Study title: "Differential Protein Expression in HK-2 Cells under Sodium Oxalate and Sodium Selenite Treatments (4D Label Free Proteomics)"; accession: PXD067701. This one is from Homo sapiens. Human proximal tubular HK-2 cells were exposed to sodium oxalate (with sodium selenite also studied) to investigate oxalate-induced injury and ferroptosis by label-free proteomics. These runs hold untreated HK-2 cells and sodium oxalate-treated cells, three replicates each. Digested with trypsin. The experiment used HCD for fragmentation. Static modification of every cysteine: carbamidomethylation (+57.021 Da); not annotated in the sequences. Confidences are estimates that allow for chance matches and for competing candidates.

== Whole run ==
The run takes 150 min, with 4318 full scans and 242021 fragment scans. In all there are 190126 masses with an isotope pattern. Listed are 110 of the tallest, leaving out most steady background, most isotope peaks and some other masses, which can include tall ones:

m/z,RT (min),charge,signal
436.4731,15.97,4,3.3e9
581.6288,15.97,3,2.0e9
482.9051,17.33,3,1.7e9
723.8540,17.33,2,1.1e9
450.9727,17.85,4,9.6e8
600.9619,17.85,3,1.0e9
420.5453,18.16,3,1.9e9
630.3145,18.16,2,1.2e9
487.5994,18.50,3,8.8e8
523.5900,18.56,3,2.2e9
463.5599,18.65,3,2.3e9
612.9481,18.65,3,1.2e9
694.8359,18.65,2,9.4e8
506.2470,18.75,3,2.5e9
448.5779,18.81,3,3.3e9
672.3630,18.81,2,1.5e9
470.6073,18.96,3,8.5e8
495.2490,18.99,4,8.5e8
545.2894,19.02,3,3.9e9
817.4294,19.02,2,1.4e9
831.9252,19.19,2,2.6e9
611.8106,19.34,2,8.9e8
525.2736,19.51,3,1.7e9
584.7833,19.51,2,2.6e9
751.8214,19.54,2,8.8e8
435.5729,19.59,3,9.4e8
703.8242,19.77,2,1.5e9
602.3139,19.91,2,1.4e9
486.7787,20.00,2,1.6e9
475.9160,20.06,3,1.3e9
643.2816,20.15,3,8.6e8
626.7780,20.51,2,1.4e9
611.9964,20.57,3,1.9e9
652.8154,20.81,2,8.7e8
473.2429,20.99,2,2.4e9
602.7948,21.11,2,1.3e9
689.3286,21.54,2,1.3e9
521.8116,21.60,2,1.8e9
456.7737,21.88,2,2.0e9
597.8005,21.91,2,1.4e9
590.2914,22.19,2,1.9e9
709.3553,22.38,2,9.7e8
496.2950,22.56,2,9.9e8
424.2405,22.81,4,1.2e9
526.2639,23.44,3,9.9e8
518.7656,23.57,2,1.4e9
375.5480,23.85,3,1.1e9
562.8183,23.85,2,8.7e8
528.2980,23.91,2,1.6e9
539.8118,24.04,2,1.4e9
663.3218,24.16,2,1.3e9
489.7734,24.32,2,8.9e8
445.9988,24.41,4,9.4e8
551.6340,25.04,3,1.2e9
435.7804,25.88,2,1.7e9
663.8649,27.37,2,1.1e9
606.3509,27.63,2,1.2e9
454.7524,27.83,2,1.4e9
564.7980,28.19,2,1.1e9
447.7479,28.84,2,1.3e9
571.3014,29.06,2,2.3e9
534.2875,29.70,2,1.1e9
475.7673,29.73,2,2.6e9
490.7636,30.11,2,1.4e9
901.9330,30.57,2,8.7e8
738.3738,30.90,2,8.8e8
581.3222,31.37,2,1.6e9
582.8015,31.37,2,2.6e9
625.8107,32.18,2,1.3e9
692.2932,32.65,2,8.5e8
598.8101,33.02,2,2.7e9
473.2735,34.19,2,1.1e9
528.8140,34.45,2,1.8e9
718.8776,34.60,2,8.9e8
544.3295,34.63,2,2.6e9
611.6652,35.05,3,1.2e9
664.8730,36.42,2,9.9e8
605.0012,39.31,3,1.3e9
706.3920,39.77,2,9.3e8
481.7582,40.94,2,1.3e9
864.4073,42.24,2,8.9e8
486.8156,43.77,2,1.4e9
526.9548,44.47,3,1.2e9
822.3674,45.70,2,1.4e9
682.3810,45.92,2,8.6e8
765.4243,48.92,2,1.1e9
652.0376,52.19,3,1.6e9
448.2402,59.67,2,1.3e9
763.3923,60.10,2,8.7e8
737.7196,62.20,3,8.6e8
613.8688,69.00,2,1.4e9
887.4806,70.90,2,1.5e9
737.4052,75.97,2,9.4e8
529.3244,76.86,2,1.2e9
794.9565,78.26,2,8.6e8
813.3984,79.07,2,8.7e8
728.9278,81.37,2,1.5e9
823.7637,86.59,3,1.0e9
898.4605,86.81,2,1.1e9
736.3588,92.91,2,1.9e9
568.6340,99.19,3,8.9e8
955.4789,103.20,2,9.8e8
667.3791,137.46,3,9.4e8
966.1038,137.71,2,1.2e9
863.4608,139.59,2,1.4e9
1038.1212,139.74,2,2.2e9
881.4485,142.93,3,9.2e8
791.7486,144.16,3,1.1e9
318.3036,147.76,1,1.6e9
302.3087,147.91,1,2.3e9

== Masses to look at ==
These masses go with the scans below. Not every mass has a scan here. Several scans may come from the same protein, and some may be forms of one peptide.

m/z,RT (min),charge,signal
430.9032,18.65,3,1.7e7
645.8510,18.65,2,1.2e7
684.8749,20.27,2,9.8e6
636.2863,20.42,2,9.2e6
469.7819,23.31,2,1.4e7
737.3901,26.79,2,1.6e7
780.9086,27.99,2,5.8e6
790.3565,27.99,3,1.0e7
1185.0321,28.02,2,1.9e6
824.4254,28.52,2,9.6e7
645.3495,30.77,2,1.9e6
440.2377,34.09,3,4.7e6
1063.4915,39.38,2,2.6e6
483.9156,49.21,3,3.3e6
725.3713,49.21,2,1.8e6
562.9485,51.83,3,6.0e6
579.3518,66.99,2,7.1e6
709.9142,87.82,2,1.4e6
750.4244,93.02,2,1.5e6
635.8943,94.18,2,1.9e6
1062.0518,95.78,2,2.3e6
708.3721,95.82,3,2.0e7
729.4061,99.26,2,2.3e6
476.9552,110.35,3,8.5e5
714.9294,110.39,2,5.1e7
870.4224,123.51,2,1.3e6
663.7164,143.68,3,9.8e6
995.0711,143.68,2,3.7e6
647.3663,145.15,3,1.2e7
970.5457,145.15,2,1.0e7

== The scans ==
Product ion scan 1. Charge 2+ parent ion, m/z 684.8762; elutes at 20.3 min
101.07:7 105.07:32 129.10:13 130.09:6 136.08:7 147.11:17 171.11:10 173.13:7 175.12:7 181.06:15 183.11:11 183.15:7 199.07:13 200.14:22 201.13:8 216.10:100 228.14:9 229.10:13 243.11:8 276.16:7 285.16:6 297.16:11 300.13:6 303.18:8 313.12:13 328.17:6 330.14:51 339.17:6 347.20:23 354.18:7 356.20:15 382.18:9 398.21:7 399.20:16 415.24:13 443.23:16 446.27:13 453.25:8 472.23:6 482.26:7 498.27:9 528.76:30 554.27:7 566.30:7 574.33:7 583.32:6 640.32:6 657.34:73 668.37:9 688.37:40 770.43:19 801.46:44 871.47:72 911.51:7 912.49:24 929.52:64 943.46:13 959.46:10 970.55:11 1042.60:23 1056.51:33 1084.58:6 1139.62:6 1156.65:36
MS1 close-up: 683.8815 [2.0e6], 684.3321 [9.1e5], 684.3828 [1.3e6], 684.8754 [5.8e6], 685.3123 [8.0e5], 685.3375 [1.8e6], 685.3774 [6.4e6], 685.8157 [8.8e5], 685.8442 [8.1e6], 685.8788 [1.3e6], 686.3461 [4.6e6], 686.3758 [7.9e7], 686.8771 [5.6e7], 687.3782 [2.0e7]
Annotation:
101.07	immonium Q
171.11	b2
175.12	y1
285.16	b3
303.18	y2
328.17	internal-NNV
382.18	b4-NH3
399.20	b4
498.27	b5
657.34	y6
770.43	y7
871.47	y8
970.55	y9
1084.58	y10
Hits:
* VANNVTLPAGEQR | very strong, 99%
From: Lamina-associated polypeptide 2, isoform alpha (TMPO, P42166)

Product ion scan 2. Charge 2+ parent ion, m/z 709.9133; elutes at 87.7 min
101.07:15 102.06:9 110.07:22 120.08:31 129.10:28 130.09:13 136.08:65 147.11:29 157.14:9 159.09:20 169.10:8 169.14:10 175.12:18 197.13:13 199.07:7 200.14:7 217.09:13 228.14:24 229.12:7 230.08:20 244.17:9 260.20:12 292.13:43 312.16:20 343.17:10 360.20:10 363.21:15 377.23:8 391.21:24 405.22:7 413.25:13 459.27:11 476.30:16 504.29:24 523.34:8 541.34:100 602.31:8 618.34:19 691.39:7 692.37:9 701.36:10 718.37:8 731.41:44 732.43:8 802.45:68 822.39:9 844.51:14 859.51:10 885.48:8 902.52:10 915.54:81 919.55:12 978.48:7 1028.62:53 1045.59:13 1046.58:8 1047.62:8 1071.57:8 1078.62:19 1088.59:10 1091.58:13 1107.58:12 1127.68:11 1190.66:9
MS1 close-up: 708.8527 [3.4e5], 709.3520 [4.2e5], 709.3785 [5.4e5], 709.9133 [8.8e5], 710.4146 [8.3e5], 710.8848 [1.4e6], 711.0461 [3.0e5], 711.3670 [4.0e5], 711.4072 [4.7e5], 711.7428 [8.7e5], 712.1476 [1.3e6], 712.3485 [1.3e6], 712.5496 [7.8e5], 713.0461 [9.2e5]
Annotation:
101.07	a2
102.06	immonium E
136.08	immonium Y
175.12	y1
292.13	b3
391.21	b4
504.29	b5
618.34	y5
731.41	y6
802.45	y7
915.54	b9
1028.62	y9
1127.68	y10
Hits:
* AGYVLIALNTVER | very strong, 99%
From: Epidermal growth factor receptor (EGFR, P00533)

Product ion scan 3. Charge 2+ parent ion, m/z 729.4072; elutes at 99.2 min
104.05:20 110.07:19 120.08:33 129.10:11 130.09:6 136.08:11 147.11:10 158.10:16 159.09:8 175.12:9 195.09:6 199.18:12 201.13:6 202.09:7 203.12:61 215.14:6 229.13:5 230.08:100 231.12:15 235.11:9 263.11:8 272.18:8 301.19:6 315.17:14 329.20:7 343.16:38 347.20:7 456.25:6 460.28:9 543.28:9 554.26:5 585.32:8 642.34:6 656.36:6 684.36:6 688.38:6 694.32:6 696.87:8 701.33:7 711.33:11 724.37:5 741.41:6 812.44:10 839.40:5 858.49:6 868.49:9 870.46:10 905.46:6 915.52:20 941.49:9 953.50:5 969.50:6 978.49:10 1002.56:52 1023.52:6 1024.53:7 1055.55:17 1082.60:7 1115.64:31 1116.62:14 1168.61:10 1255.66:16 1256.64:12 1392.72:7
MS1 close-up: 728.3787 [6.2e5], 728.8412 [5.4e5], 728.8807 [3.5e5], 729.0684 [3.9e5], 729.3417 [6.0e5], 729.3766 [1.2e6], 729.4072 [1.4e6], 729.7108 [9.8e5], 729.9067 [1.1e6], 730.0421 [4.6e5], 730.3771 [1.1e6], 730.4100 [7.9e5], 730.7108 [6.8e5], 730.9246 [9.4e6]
Annotation:
129.10	y1-H2O
130.09	y1-NH3
147.11	y1
202.09	a2
230.08	b2
315.17	a3
343.16	b3
347.20	y3
456.25	b4
460.28	y4
543.28	b5
688.38	y6
858.49	y8
915.52	y9
1002.56	y10
1115.64	y11
Hits:
* DNIISGGLEVLAEK | very strong, 99%
From: Acidic leucine-rich nuclear phosphoprotein 32 family member E (ANP32E, Q9BTT0)

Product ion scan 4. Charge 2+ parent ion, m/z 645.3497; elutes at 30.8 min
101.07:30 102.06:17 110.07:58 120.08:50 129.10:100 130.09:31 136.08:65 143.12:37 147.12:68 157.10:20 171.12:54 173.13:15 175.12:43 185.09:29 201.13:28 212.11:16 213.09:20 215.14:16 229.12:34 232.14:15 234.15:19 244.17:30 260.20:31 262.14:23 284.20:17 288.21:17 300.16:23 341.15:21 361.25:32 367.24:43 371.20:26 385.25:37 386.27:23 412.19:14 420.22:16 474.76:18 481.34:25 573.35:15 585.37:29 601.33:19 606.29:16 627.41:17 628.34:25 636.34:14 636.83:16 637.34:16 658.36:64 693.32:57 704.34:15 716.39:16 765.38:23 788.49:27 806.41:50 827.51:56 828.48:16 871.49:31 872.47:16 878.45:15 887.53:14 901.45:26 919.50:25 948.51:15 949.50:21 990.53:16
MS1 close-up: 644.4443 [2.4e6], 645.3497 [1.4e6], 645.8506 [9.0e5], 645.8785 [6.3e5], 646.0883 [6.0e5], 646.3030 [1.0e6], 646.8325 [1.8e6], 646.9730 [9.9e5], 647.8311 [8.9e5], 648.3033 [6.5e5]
Annotation:
102.06	immonium E
143.12	a2
171.12	b2
175.12	y1
300.16	b3
371.20	b4
385.25	internal-ALLS
420.22	y4
606.29	y6
636.34	parent-H2O++
636.83	parent-NH3++
637.34	parent-NH3++ M+1
693.32	y7
806.41	y8
919.50	y9
990.53	y10
Hits:
* AVEALLSADSASR | very strong, 99%
From: Ubiquitin carboxyl-terminal hydrolase 5 (USP5, P45974)

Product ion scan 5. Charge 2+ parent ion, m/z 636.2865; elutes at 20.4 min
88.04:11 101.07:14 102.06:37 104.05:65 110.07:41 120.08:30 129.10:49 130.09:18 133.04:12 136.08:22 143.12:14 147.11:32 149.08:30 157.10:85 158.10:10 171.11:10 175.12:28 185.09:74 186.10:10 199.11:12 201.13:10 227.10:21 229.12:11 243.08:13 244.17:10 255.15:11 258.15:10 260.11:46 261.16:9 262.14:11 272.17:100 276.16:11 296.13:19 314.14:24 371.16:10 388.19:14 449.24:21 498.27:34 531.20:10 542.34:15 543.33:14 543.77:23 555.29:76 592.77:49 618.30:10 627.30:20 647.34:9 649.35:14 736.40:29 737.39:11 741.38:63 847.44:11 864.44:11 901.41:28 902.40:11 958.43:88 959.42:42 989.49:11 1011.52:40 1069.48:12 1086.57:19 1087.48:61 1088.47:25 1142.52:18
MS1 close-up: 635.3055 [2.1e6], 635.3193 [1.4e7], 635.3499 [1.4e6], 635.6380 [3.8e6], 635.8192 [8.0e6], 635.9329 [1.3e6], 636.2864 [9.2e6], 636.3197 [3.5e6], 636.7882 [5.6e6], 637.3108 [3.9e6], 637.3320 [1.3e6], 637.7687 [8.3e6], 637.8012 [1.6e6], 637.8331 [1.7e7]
Annotation:
102.06	immonium E
133.04	immonium C(cam)
157.10	a2
158.10	a2 M+1
175.12	y1
185.09	b2
199.11	internal-PE-CO
227.10	internal-PE
255.15	y2-NH3
272.17	y2
296.13	b3-H2O
314.14	b3
371.16	b4
498.27	y4
531.20	b5
555.29	y5
592.77	y10++
741.38	y6
901.41	y7
958.43	y8
1087.48	y9
Hits:
* SPEGCWGPEPR | very strong, 99%
From: Epidermal growth factor receptor (EGFR, P00533)

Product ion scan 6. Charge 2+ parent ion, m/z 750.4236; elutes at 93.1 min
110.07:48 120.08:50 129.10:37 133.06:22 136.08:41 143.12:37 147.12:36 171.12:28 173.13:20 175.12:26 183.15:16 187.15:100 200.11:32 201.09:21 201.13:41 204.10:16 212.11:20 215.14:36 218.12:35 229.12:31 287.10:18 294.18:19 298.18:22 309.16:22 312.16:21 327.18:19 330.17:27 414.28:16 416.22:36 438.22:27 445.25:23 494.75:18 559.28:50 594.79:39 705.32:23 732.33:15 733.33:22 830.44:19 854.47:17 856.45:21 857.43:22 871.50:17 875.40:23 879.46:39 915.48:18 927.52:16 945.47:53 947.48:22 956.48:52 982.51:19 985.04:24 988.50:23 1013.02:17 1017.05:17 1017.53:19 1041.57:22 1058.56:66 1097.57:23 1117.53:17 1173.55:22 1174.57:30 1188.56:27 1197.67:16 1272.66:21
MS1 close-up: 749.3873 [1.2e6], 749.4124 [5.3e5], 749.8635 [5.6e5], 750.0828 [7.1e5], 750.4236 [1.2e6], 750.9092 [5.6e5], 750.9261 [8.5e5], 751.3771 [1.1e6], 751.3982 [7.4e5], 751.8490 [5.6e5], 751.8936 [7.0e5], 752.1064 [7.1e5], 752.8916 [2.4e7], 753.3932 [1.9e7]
Annotation:
120.08	immonium F
200.11	y2-H2O
201.09	y2-NH3
218.12	y2
298.18	b3
416.22	y4
445.25	b4
871.50	b8
Hits:
* SPLFVGK[+43.0058]VVNPTQA | weak, 40%
From: Alpha-1-antiproteinase (SERPINA1, P34955, Bos taurus), a common contaminant, if the peptide is right

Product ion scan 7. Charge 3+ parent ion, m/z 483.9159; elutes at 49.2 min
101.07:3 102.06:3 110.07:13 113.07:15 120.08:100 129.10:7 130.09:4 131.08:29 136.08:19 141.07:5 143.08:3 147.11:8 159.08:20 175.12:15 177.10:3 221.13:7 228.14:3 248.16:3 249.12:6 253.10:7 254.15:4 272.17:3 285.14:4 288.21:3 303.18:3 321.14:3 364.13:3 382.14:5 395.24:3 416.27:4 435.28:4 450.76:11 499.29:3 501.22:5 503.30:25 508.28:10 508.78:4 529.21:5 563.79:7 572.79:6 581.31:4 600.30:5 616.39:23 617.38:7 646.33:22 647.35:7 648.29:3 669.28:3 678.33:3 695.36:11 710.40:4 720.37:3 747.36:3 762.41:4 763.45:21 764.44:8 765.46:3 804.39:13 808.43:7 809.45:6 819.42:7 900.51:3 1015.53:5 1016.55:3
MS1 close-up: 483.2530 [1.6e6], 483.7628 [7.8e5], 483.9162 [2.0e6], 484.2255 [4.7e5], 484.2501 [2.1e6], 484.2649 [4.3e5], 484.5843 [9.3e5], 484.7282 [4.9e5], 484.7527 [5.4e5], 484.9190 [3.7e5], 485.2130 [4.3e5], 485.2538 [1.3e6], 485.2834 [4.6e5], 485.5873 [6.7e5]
Annotation:
101.07	immonium Q
102.06	immonium E
110.07	immonium H
120.08	immonium F
131.08	a2
141.07	b2-H2O
159.08	b2
175.12	y1
221.13	internal-TF-CO
249.12	internal-TF
253.10	internal-DH
285.14	internal-HF
303.18	y2
364.13	internal-EDH-H2O
382.14	internal-EDH
416.27	y3
450.76	y7++
503.30	y4
563.79	y9-H2O++
572.79	y9++
616.39	y5
646.33	y10++
763.45	y6
900.51	y7
1015.53	y8
Hits:
* GTFEDHFLSLQR | very strong, 99%
From: Epidermal growth factor receptor (EGFR, P00533)

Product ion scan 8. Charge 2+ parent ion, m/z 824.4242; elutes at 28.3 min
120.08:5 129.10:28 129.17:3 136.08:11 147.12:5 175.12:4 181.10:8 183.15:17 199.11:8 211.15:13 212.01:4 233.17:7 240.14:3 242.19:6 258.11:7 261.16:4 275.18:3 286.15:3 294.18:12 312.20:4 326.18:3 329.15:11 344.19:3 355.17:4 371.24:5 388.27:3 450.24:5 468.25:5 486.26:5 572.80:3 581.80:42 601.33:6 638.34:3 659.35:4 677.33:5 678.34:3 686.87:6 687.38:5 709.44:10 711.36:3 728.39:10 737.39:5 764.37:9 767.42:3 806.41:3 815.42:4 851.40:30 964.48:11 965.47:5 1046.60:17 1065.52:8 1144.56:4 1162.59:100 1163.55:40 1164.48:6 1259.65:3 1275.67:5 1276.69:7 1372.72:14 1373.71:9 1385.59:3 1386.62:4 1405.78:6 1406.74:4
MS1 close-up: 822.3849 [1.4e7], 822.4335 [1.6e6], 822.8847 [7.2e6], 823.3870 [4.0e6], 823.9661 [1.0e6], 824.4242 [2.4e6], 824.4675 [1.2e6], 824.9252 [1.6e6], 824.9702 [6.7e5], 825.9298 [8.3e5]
Annotation:
175.12	y1
181.10	internal-TP-H2O
183.15	internal-PL-CO
199.11	internal-TP
211.15	internal-PL
258.11	b3-H2O
286.15	internal-STP
294.18	internal-TPL-H2O
312.20	internal-TPL
355.17	b4-H2O
468.25	b5-H2O
486.26	b5
572.80	y11-H2O++
581.80	y11++
638.34	y12++
677.33	y6
678.34	y13-NH3++
686.87	y13++
728.39	y14-H2O++
737.39	y14++
764.37	y7
815.42	parent-H2O++
851.40	y8
964.48	y9
1065.52	y10
1144.56	y11-H2O
1162.59	y11
1275.67	y12
1372.72	y13
Hits:
* SSTPLPTISSSAENTR | very strong, 99%
From: Lamina-associated polypeptide 2, isoform alpha (TMPO, P42166)
Looks chimeric with: LKETEPVEAYVIQK [z=2] - y1 147.12, b3 371.24, b5 601.33, y9 1046.60, y11 1276.69

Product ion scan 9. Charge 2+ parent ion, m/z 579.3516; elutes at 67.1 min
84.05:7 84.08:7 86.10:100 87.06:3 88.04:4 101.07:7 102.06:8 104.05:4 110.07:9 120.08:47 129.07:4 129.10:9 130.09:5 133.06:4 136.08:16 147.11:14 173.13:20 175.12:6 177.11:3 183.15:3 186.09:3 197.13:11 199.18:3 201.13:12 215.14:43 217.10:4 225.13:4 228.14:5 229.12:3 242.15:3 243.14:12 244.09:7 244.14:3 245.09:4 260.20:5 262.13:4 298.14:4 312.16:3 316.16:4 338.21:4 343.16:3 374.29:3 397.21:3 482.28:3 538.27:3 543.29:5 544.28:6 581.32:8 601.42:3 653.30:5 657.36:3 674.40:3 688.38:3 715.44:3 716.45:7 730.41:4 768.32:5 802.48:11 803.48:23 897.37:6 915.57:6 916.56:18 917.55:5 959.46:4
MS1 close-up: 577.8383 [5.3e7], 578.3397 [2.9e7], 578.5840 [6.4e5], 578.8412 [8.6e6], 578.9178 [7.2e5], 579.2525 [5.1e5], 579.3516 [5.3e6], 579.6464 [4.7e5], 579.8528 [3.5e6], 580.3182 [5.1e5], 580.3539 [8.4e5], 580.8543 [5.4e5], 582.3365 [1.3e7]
Annotation:
84.05	immonium E-H2O
84.08	immonium K-NH3
86.10	immonium L/I
88.04	immonium D
101.07	immonium Q
102.06	a1
129.10	y1-H2O
130.09	y1-NH3
147.11	y1
215.14	a2
225.13	b2-H2O
243.14	b2
260.20	y2
298.14	internal-LSD-H2O
316.16	internal-LSD
343.16	internal-DVQ
715.44	y6
802.48	y7
915.57	y8
Hits:
* EILSDVQLIK | moderate, 75%
From: Large ribosomal subunit protein uL10 (RPLP0, P05388) (or a close relative), if the peptide is right

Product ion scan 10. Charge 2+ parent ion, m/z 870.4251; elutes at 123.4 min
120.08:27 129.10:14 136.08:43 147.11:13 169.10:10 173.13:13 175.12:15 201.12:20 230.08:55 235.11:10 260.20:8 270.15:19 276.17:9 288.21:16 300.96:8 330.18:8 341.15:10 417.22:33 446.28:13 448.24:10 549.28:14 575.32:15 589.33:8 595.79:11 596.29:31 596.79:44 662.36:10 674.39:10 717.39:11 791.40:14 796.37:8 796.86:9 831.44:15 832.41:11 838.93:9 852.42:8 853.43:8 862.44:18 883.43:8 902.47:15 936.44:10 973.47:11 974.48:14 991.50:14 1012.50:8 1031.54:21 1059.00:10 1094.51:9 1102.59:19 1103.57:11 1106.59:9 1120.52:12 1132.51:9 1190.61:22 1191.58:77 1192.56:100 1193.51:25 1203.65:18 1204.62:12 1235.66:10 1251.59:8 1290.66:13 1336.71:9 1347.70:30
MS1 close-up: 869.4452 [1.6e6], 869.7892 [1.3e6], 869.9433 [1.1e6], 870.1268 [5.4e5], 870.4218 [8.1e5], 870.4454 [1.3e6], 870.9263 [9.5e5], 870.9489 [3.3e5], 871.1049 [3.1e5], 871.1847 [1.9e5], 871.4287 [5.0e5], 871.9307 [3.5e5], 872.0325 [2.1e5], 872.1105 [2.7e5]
Annotation:
129.10	y1-H2O
136.08	immonium Y
147.11	y1
230.08	b2
260.20	y2
446.28	y3
575.32	y4
674.39	y5
1031.54	y8
1102.59	y9
1203.65	y10
1290.66	y11
1347.70	y12
Hits:
* DNYGSTAEDIVEWLK | very strong, 99%
From: Protein disulfide-isomerase A5 (PDIA5, Q14554)

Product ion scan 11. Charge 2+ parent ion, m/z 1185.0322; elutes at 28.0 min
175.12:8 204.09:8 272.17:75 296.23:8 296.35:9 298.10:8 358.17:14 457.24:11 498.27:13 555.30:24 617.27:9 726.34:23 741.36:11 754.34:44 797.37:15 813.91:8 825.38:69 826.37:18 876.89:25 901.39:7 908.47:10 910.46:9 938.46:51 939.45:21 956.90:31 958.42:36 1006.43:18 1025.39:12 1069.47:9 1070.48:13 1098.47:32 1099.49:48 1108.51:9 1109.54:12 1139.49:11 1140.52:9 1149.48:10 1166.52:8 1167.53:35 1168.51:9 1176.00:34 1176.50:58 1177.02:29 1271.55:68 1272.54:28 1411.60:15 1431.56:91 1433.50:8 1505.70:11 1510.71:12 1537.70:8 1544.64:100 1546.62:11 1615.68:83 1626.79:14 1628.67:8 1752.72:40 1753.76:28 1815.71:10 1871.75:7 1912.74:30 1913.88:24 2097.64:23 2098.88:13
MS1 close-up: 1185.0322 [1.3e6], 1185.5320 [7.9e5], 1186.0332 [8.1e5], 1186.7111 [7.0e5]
Relative to scan 5, the neutral mass is about 1097.49 Da heavier. Shared peaks include that scan's y1, y2, y4, y5, y6, y7 and y8. Moved by the same mass: scan 5's b3 to 1411.60 (b13 here), b5 to 1628.67 (b15 here).
Annotation:
175.12	y1
272.17	y2
298.10	internal-CH
358.17	b4
457.24	b5
498.27	y4
555.30	y5
617.27	b6
726.34	a7
741.36	y6
754.34	b7
797.37	a8
825.38	b8
876.89	y15++
901.39	y7
910.46	a9
938.46	b9
956.90	y16++
958.42	y8
1006.43	y17++
1069.47	y9-H2O
1070.48	a10
1098.47	b10
1149.48	y20++
1166.52	y10-H2O
1168.51	b11-NH3
1176.00	parent-H2O++
1176.50	parent-NH3++
1271.55	y11
1411.60	b13
1431.56	y12
1544.64	y13
1615.68	y14
1628.67	b15
1752.72	y15
1871.75	b17
Hits:
* ATGQVCHALCSPEGCWGPEPR | very strong, 99%
From: Epidermal growth factor receptor (EGFR, P00533)

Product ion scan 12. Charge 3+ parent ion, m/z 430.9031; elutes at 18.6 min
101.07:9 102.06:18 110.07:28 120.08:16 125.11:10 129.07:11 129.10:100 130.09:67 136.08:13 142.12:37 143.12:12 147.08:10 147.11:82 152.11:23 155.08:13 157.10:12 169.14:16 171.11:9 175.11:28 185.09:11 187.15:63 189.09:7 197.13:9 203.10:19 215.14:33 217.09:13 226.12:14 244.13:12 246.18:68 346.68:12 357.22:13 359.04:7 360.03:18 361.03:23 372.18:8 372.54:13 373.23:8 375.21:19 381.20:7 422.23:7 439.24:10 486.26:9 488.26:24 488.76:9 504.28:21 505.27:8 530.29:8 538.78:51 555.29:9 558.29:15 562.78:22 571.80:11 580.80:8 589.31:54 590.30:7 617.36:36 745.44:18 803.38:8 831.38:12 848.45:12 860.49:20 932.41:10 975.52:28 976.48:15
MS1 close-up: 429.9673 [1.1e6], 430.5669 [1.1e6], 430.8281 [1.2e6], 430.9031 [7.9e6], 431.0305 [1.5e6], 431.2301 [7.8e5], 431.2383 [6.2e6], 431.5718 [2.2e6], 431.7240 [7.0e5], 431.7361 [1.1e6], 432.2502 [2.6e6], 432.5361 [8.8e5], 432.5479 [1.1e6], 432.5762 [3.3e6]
Annotation:
102.06	immonium E
129.10	y1-H2O
130.09	y1-NH3
147.11	y1
187.15	a2
197.13	b2-H2O
203.10	y3++
215.14	b2
372.18	internal-IEE
373.23	y6++
422.23	y7-NH3++
488.26	y8++
538.78	y9++
580.80	y10-NH3++
589.31	y10++
617.36	y5
745.44	y6
860.49	y7
975.52	y8
Hits:
* ITTDN[+0.9840]KVIEEK | very strong, 98%
From: A-kinase anchor protein 9 (AKAP9, Q99996)

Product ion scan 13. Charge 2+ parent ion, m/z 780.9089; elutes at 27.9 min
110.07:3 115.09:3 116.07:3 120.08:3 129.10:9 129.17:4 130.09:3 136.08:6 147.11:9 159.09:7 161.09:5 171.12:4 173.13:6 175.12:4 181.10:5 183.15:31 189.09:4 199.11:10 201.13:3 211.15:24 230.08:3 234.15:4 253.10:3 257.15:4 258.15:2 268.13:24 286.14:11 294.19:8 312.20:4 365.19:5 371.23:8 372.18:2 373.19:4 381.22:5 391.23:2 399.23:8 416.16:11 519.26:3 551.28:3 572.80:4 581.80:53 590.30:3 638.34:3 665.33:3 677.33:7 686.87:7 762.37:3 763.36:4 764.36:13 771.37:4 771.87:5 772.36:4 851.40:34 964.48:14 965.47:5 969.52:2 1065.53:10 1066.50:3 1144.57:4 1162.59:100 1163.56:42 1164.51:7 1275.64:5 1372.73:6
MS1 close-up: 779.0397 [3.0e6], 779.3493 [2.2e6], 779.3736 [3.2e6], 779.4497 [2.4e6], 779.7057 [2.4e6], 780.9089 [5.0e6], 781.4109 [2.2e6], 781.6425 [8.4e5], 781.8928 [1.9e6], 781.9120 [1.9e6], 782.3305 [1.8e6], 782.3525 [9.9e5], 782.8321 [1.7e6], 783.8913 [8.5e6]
Relative to scan 8, this peptide measures about 87.03 Da lighter. Recurring here: that scan's y8, y9, y10, y11, y11++, y12++, y13 and y13++. Shifted by that mass: that scan's b5 to 399.23 (b4 here).
Annotation:
161.09	a2
171.12	internal-TP-CO
173.13	internal-IS-CO
175.12	y1
181.10	internal-TP-H2O
183.15	internal-PL-CO
189.09	b2
199.11	internal-TP
201.13	internal-IS
211.15	internal-PL
258.15	a3
268.13	b3-H2O
286.14	b3
371.23	a4
373.19	y3-NH3
381.22	b4-H2O
399.23	b4
519.26	y4
572.80	y11-H2O++
581.80	y11++
590.30	y5
638.34	y12++
677.33	y6
686.87	y13++
764.36	y7
851.40	y8
964.48	y9
1065.53	y10
1144.57	y11-H2O
1162.59	y11
1372.73	y13
Hits:
* STPLPTISSSAENTR | very strong, 99%
From: Lamina-associated polypeptide 2, isoform alpha (TMPO, P42166)

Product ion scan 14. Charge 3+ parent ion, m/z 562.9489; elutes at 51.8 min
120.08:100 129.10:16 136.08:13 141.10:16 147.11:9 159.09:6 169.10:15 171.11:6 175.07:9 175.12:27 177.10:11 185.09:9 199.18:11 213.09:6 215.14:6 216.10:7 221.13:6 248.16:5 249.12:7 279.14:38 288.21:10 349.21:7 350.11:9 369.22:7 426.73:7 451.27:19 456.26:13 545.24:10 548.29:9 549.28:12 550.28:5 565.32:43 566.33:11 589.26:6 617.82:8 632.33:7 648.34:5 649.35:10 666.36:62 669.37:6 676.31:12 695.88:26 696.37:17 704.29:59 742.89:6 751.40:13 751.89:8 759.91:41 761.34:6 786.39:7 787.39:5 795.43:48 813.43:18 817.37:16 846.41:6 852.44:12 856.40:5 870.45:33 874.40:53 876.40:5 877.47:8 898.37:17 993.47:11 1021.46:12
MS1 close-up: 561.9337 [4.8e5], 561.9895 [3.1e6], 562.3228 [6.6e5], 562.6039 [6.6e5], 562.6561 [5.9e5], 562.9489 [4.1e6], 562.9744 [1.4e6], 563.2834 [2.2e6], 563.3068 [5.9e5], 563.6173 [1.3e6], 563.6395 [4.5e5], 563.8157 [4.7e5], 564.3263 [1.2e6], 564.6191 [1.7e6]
Annotation:
120.08	immonium F
136.08	immonium Y
171.11	internal-LG
175.07	a2
175.12	y1
216.10	internal-TN
221.13	internal-FT-CO
249.12	internal-FT
288.21	y2
426.73	y7-H2O++
451.27	y3
548.29	y4-NH3
565.32	y4
666.36	y5
704.29	b6
742.89	y12++
786.39	y13++
795.43	y6-H2O
813.43	y6
817.37	b7
846.41	a8
852.44	y7-H2O
856.40	b8-H2O
870.45	y7
874.40	b8
993.47	a9
1021.46	b9
Hits:
* DSDRTELGFTNYIR | very strong, 99%
From: Protein disulfide-isomerase A5 (PDIA5, Q14554)

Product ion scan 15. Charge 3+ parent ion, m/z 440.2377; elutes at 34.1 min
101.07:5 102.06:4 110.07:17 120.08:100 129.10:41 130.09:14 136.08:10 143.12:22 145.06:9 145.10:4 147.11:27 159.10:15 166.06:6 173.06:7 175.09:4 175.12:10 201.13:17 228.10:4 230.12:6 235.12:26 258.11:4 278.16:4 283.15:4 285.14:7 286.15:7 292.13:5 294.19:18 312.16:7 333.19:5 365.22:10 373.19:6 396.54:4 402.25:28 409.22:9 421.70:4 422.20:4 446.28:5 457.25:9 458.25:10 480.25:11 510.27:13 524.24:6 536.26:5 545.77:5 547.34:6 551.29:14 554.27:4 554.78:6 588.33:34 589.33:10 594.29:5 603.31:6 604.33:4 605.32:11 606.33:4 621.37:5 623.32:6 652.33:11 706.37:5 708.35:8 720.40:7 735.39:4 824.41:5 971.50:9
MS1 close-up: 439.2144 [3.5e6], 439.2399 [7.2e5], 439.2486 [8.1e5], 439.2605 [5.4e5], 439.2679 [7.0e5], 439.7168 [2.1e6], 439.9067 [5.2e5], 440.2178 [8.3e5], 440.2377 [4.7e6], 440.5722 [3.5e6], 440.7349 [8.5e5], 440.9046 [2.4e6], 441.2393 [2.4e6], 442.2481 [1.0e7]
Annotation:
110.07	immonium H
120.08	immonium F
129.10	y1-H2O
130.09	y1-NH3
147.11	y1
258.11	internal-ADA
294.19	y2
365.22	y3
480.25	y4
545.77	y10-H2O++
551.29	y5
554.78	y10++
594.29	y11-H2O++
603.31	y11++
652.33	y6
824.41	y8
971.50	y9
Hits:
* IPHFTATADAFK | very strong, 99%
From: Protein disulfide-isomerase A5 (PDIA5, Q14554)

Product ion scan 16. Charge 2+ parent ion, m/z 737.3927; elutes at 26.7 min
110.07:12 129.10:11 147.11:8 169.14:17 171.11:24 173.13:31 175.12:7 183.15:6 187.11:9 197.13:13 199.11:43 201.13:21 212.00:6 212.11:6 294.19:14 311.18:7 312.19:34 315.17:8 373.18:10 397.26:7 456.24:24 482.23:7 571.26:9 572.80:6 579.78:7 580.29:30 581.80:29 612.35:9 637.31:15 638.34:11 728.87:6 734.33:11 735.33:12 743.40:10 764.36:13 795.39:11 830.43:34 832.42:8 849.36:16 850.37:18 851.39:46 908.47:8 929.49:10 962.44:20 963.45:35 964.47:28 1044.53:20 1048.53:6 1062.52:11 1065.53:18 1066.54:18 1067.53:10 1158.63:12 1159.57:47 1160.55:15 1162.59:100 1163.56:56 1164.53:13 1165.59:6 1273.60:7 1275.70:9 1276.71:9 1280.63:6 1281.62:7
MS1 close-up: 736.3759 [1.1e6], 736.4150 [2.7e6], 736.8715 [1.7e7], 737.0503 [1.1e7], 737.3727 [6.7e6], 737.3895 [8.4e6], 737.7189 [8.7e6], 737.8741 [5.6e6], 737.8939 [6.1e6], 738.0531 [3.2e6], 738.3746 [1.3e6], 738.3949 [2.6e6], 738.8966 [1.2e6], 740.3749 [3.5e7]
Relative to scan 13, the neutral mass is about 87.03 Da lighter. Recurring here: scan 13's y1, y7, y8, y9, y10, y11, y11++ and y12++. Shifted by that mass: that scan's b3 to 199.11 (b2 here), b4 to 312.19 (b3 here).
Annotation:
171.11	a2
175.12	y1
199.11	b2
294.19	b3-H2O
312.19	b3
373.18	y3-NH3
572.80	y11-H2O++
581.80	y11++
638.34	y12++
728.87	parent-NH3++
764.36	y7
851.39	y8
964.47	y9
1065.53	y10
1066.54	b11-H2O
1162.59	y11
1281.62	b13-H2O
Hits:
* TPLPTISSSAENTR | very strong, 99%
From: Lamina-associated polypeptide 2, isoform alpha (TMPO, P42166)

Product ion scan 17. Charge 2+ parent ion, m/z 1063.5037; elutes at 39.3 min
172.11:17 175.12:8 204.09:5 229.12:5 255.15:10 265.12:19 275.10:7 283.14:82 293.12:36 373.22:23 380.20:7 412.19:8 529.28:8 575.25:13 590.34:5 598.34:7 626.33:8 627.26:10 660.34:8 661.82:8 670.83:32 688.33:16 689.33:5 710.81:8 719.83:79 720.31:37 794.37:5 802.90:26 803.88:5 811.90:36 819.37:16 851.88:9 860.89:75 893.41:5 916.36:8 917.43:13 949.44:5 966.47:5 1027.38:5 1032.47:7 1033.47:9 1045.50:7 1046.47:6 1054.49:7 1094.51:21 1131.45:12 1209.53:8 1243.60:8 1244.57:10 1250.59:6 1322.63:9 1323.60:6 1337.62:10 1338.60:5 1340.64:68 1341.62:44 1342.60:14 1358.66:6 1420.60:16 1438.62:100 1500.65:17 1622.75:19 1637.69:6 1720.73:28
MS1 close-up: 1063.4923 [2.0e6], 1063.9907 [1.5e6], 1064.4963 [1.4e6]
Annotation:
175.12	y1
598.34	a5
626.33	b5
819.37	y6
949.44	y15++
1032.47	b8
1054.49	parent-H2O++
1094.51	y9
1209.53	y10
1500.65	y12
1637.69	y13
Hits:
* VELFHYQDGAFHTEYNR | strong, 90%
From: Protein disulfide-isomerase A5 (PDIA5, Q14554)

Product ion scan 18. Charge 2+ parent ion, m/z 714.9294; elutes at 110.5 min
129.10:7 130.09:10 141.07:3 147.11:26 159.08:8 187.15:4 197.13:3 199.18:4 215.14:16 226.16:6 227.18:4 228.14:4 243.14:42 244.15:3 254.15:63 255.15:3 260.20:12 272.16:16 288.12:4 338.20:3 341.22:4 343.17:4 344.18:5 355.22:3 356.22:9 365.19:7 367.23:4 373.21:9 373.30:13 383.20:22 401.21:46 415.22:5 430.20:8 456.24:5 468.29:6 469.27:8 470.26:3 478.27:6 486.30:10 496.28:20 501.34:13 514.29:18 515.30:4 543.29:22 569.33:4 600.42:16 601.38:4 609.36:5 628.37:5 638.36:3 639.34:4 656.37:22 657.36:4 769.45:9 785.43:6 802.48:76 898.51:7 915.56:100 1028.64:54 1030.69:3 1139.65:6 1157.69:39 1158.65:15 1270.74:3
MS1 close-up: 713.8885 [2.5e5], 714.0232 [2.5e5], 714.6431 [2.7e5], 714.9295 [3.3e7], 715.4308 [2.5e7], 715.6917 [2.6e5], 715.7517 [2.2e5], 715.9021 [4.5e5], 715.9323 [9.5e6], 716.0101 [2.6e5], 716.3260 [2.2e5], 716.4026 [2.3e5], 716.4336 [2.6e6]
Annotation:
129.10	y1-H2O
130.09	y1-NH3
141.07	b2-H2O
147.11	y1
159.08	b2
187.15	internal-TI-CO
197.13	internal-TI-H2O
199.18	internal-IL-CO
215.14	internal-TI
227.18	internal-IL
228.14	internal-VQ
243.14	internal-IE
254.15	b3-H2O
260.20	y2
272.16	b3
341.22	internal-VQL
383.20	b4-H2O
401.21	b4
415.22	internal-LSDV
430.20	internal-SDVQ
486.30	a5
496.28	b5-H2O
501.34	y4
514.29	b5
600.42	y5
609.36	b6-H2O
802.48	y7
915.56	y8
1028.64	y9
1157.69	y10
Hits:
* GTIEILSDVQLIK | very strong, 99%
From: Large ribosomal subunit protein uL10 (RPLP0, P05388) (or a close relative)

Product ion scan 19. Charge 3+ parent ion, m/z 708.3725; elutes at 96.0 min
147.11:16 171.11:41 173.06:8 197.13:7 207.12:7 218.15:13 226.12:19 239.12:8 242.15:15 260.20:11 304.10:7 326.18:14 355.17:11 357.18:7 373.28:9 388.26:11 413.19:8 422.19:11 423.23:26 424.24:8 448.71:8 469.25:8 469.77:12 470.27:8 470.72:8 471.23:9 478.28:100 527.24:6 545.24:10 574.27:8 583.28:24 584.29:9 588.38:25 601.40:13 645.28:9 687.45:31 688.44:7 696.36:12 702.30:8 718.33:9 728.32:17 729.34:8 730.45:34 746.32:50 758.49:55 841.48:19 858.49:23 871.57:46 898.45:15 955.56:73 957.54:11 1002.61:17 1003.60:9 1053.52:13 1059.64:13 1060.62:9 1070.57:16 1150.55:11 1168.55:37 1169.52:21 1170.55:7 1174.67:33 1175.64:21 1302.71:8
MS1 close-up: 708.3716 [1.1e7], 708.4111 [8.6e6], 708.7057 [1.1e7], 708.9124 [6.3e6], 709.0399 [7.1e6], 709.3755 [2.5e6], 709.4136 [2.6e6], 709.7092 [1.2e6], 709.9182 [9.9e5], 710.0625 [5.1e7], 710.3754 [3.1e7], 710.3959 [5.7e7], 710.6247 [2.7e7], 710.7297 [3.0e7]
Annotation:
147.11	y1
173.06	b2
260.20	y2
326.18	internal-PLD
355.17	internal-PQE
373.28	y3
413.19	b8-H2O++
422.19	b8++
423.23	internal-PPLD
469.77	y8-NH3++
470.72	b9++
478.28	y8++
583.28	internal-PQELD
601.40	y5
645.28	b6
718.33	a7
728.32	b7-H2O
730.45	y6
746.32	b7
841.48	y7-NH3
858.49	y7
955.56	y8
1053.52	b10
1070.57	y9
1150.55	b11-H2O
1168.55	b11
Hits:
* GDSFTHTPPLDPQELDILK | very strong, 99%
From: Epidermal growth factor receptor (EGFR, P00533)

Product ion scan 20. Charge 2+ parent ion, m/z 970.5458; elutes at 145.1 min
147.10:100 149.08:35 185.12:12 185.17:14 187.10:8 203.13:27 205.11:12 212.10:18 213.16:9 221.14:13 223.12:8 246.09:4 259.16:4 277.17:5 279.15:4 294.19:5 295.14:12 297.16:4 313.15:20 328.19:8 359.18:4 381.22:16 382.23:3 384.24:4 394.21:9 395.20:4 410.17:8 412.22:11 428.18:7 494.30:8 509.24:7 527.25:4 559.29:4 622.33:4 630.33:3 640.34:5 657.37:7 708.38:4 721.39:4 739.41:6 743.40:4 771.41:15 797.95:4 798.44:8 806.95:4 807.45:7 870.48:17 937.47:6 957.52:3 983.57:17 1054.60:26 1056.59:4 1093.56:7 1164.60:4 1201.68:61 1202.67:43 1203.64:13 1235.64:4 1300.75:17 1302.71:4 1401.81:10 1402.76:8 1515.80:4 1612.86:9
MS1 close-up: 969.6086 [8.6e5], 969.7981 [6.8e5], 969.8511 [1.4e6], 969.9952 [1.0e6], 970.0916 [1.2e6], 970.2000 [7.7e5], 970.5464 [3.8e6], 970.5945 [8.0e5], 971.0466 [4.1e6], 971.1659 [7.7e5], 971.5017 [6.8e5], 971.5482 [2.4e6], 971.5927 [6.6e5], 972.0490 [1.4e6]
Annotation:
185.17	a2
213.16	b2
294.19	y2
313.15	internal-PNT
328.19	b3
381.22	y3
412.22	internal-PNTV
494.30	y4
559.29	internal-PNTVF
622.33	b6-H2O
640.34	b6
657.37	y5
721.39	b7-H2O
739.41	b7
771.41	y6
797.95	y14-H2O++
798.44	y14-NH3++
806.95	y14++
807.45	y14++ M+1
870.48	y7
957.52	b9
983.57	y8
1054.60	y9
1201.68	y10
1300.75	y11
1401.81	y12
Hits:
* VLDPNTVFALVNYISFK | very strong, 99%
From: Alpha-1-antiproteinase (SERPINA1, P34955, Bos taurus), a common contaminant

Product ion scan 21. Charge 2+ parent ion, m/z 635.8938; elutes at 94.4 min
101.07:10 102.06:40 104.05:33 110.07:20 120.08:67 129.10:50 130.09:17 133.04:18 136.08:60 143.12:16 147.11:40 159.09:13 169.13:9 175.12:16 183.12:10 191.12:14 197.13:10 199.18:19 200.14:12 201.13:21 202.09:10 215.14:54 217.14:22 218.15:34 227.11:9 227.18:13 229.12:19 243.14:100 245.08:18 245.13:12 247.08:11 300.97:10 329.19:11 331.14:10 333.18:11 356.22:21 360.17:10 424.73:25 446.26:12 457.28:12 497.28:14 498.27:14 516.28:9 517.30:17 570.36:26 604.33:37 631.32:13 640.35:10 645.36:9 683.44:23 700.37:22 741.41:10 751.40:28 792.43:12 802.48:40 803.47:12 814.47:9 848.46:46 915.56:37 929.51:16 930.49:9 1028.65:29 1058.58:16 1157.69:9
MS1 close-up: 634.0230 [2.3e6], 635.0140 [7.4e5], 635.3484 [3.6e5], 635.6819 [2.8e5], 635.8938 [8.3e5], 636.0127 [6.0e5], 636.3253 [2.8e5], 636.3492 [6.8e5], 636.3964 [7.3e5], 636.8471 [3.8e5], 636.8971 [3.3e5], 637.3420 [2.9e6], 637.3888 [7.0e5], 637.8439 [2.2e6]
Compared with scan 18, the neutral mass is about 158.07 Da lighter. The peaks in common include scan 18's y1, y7, y8, y9 and y10. Moved by the same mass: that scan's b4 to 243.14 (b2 here), b5 to 356.22 (b3 here).
Annotation:
101.07	immonium Q
102.06	immonium E
129.10	y1-H2O
130.09	y1-NH3
147.11	y1
215.14	a2
243.14	b2
356.22	b3
802.48	y7
915.56	y8
1028.65	y9
1157.69	y10
Hits:
* IEILSDVQLIK | very strong, 99%
From: Large ribosomal subunit protein uL10 (RPLP0, P05388) (or a close relative)

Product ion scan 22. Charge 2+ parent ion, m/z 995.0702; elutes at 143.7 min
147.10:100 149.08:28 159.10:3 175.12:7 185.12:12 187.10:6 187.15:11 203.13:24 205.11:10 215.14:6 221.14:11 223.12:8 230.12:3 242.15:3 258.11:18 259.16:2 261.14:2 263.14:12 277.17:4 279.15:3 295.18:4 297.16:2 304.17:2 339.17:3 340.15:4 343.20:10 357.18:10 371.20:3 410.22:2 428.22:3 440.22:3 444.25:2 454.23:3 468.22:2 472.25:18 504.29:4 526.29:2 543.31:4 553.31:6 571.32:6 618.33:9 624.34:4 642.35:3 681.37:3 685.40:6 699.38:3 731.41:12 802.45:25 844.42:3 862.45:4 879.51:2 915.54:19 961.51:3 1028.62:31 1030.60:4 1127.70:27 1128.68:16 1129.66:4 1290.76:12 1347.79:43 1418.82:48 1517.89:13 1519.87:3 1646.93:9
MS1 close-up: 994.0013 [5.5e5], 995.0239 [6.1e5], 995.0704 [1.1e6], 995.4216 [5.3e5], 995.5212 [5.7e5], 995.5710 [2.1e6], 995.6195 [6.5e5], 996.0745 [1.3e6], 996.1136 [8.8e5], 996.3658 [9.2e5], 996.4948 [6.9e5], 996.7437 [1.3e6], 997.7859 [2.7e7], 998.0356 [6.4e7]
Against scan 2, the neutral mass is about 570.31 Da heavier. The peaks in common include that scan's y1, y5, y6, y7, y9 and y10. Shifted by that mass: scan 2's b3 to 862.45 (b8 here), b4 to 961.51 (b9 here).
Annotation:
175.12	y1
187.15	a2
215.14	b2
230.12	internal-QE-CO
242.15	internal-IQ
258.11	internal-QE
263.14	internal-YV
304.17	y2
339.17	internal-QEV-H2O
343.20	b3
357.18	internal-QEV
371.20	internal-IQE
428.22	internal-QEVA
444.25	a4
472.25	b4
504.29	y4
553.31	b5-H2O
571.32	b5
618.33	y5
624.34	b6-H2O
642.35	b6
681.37	b7-H2O
699.38	b7
731.41	y6
802.45	y7
844.42	b8-H2O
862.45	b8
915.54	y8
961.51	b9
1028.62	y9
1127.70	y10
1290.76	y11
1347.79	y12
1418.82	y13
1517.89	y14
1646.93	y15
Hits:
* TIQEVAGYVLIALNTVER | very strong, 99%
From: Epidermal growth factor receptor (EGFR, P00533)

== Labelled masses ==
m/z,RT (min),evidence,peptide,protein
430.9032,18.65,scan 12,ITTDN[+0.9840]KVIEEK,AKAP9
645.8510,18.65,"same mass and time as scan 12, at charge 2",ITTDN[+0.9840]KVIEEK,AKAP9
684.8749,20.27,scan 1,VANNVTLPAGEQR,TMPO
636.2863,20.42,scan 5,SPEGCWGPEPR,EGFR
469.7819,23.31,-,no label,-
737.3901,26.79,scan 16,TPLPTISSSAENTR,TMPO
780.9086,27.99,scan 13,STPLPTISSSAENTR,TMPO
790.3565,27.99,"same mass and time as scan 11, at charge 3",ATGQVCHALCSPEGCWGPEPR,EGFR
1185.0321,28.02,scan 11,ATGQVCHALCSPEGCWGPEPR,EGFR
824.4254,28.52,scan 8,SSTPLPTISSSAENTR,TMPO
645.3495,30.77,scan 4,AVEALLSADSASR,USP5
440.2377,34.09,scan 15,IPHFTATADAFK,PDIA5
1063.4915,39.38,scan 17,VELFHYQDGAFHTEYNR,PDIA5
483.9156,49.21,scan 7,GTFEDHFLSLQR,EGFR
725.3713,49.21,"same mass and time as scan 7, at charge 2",GTFEDHFLSLQR,EGFR
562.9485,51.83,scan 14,DSDRTELGFTNYIR,PDIA5
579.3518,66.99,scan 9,EILSDVQLIK (uncertain),"RPLP0 (or a close relative), if the peptide is right"
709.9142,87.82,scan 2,AGYVLIALNTVER,EGFR
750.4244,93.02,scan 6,SPLFVGK[+43.0058]VVNPTQA (only a guess),"SERPINA1 of Bos taurus, a contaminant, if the peptide is right"
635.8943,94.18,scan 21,IEILSDVQLIK,RPLP0 (or a close relative)
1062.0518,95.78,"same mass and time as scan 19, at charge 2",GDSFTHTPPLDPQELDILK,EGFR
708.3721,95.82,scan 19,GDSFTHTPPLDPQELDILK,EGFR
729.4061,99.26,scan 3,DNIISGGLEVLAEK,ANP32E
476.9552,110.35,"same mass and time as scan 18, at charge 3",GTIEILSDVQLIK,RPLP0 (or a close relative)
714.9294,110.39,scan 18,GTIEILSDVQLIK,RPLP0 (or a close relative)
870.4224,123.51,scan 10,DNYGSTAEDIVEWLK,PDIA5
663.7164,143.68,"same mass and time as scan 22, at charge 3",TIQEVAGYVLIALNTVER,EGFR
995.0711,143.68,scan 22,TIQEVAGYVLIALNTVER,EGFR
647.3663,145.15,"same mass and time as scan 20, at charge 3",VLDPNTVFALVNYISFK,"SERPINA1 of Bos taurus, a contaminant"
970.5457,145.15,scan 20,VLDPNTVFALVNYISFK,"SERPINA1 of Bos taurus, a contaminant"

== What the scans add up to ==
- Scans 1, 8, 13 and 16: 4 peptides of Lamina-associated polypeptide 2, isoform alpha (TMPO, P42166). These scans cover residues 21-33 and 158-173 of its 694 residues.
- Scans 2, 5, 7, 11, 19 and 22: 6 peptides of Epidermal growth factor receptor (EGFR, P00533). These scans cover residues 42-53, 81-98, 378-396 and 501-521 of its 1210 residues.
- Scans 10, 14, 15 and 17: 4 peptides of Protein disulfide-isomerase A5 (PDIA5, Q14554). These scans cover residues 108-124, 243-257, 433-444 and 489-502 of its 519 residues.
- Scans 18 and 21: 2 peptides of Large ribosomal subunit protein uL10 (RPLP0, P05388). These scans cover residues 150-162 of its 317 residues. Each could also come from a close relative. Scan 9 may belong here too.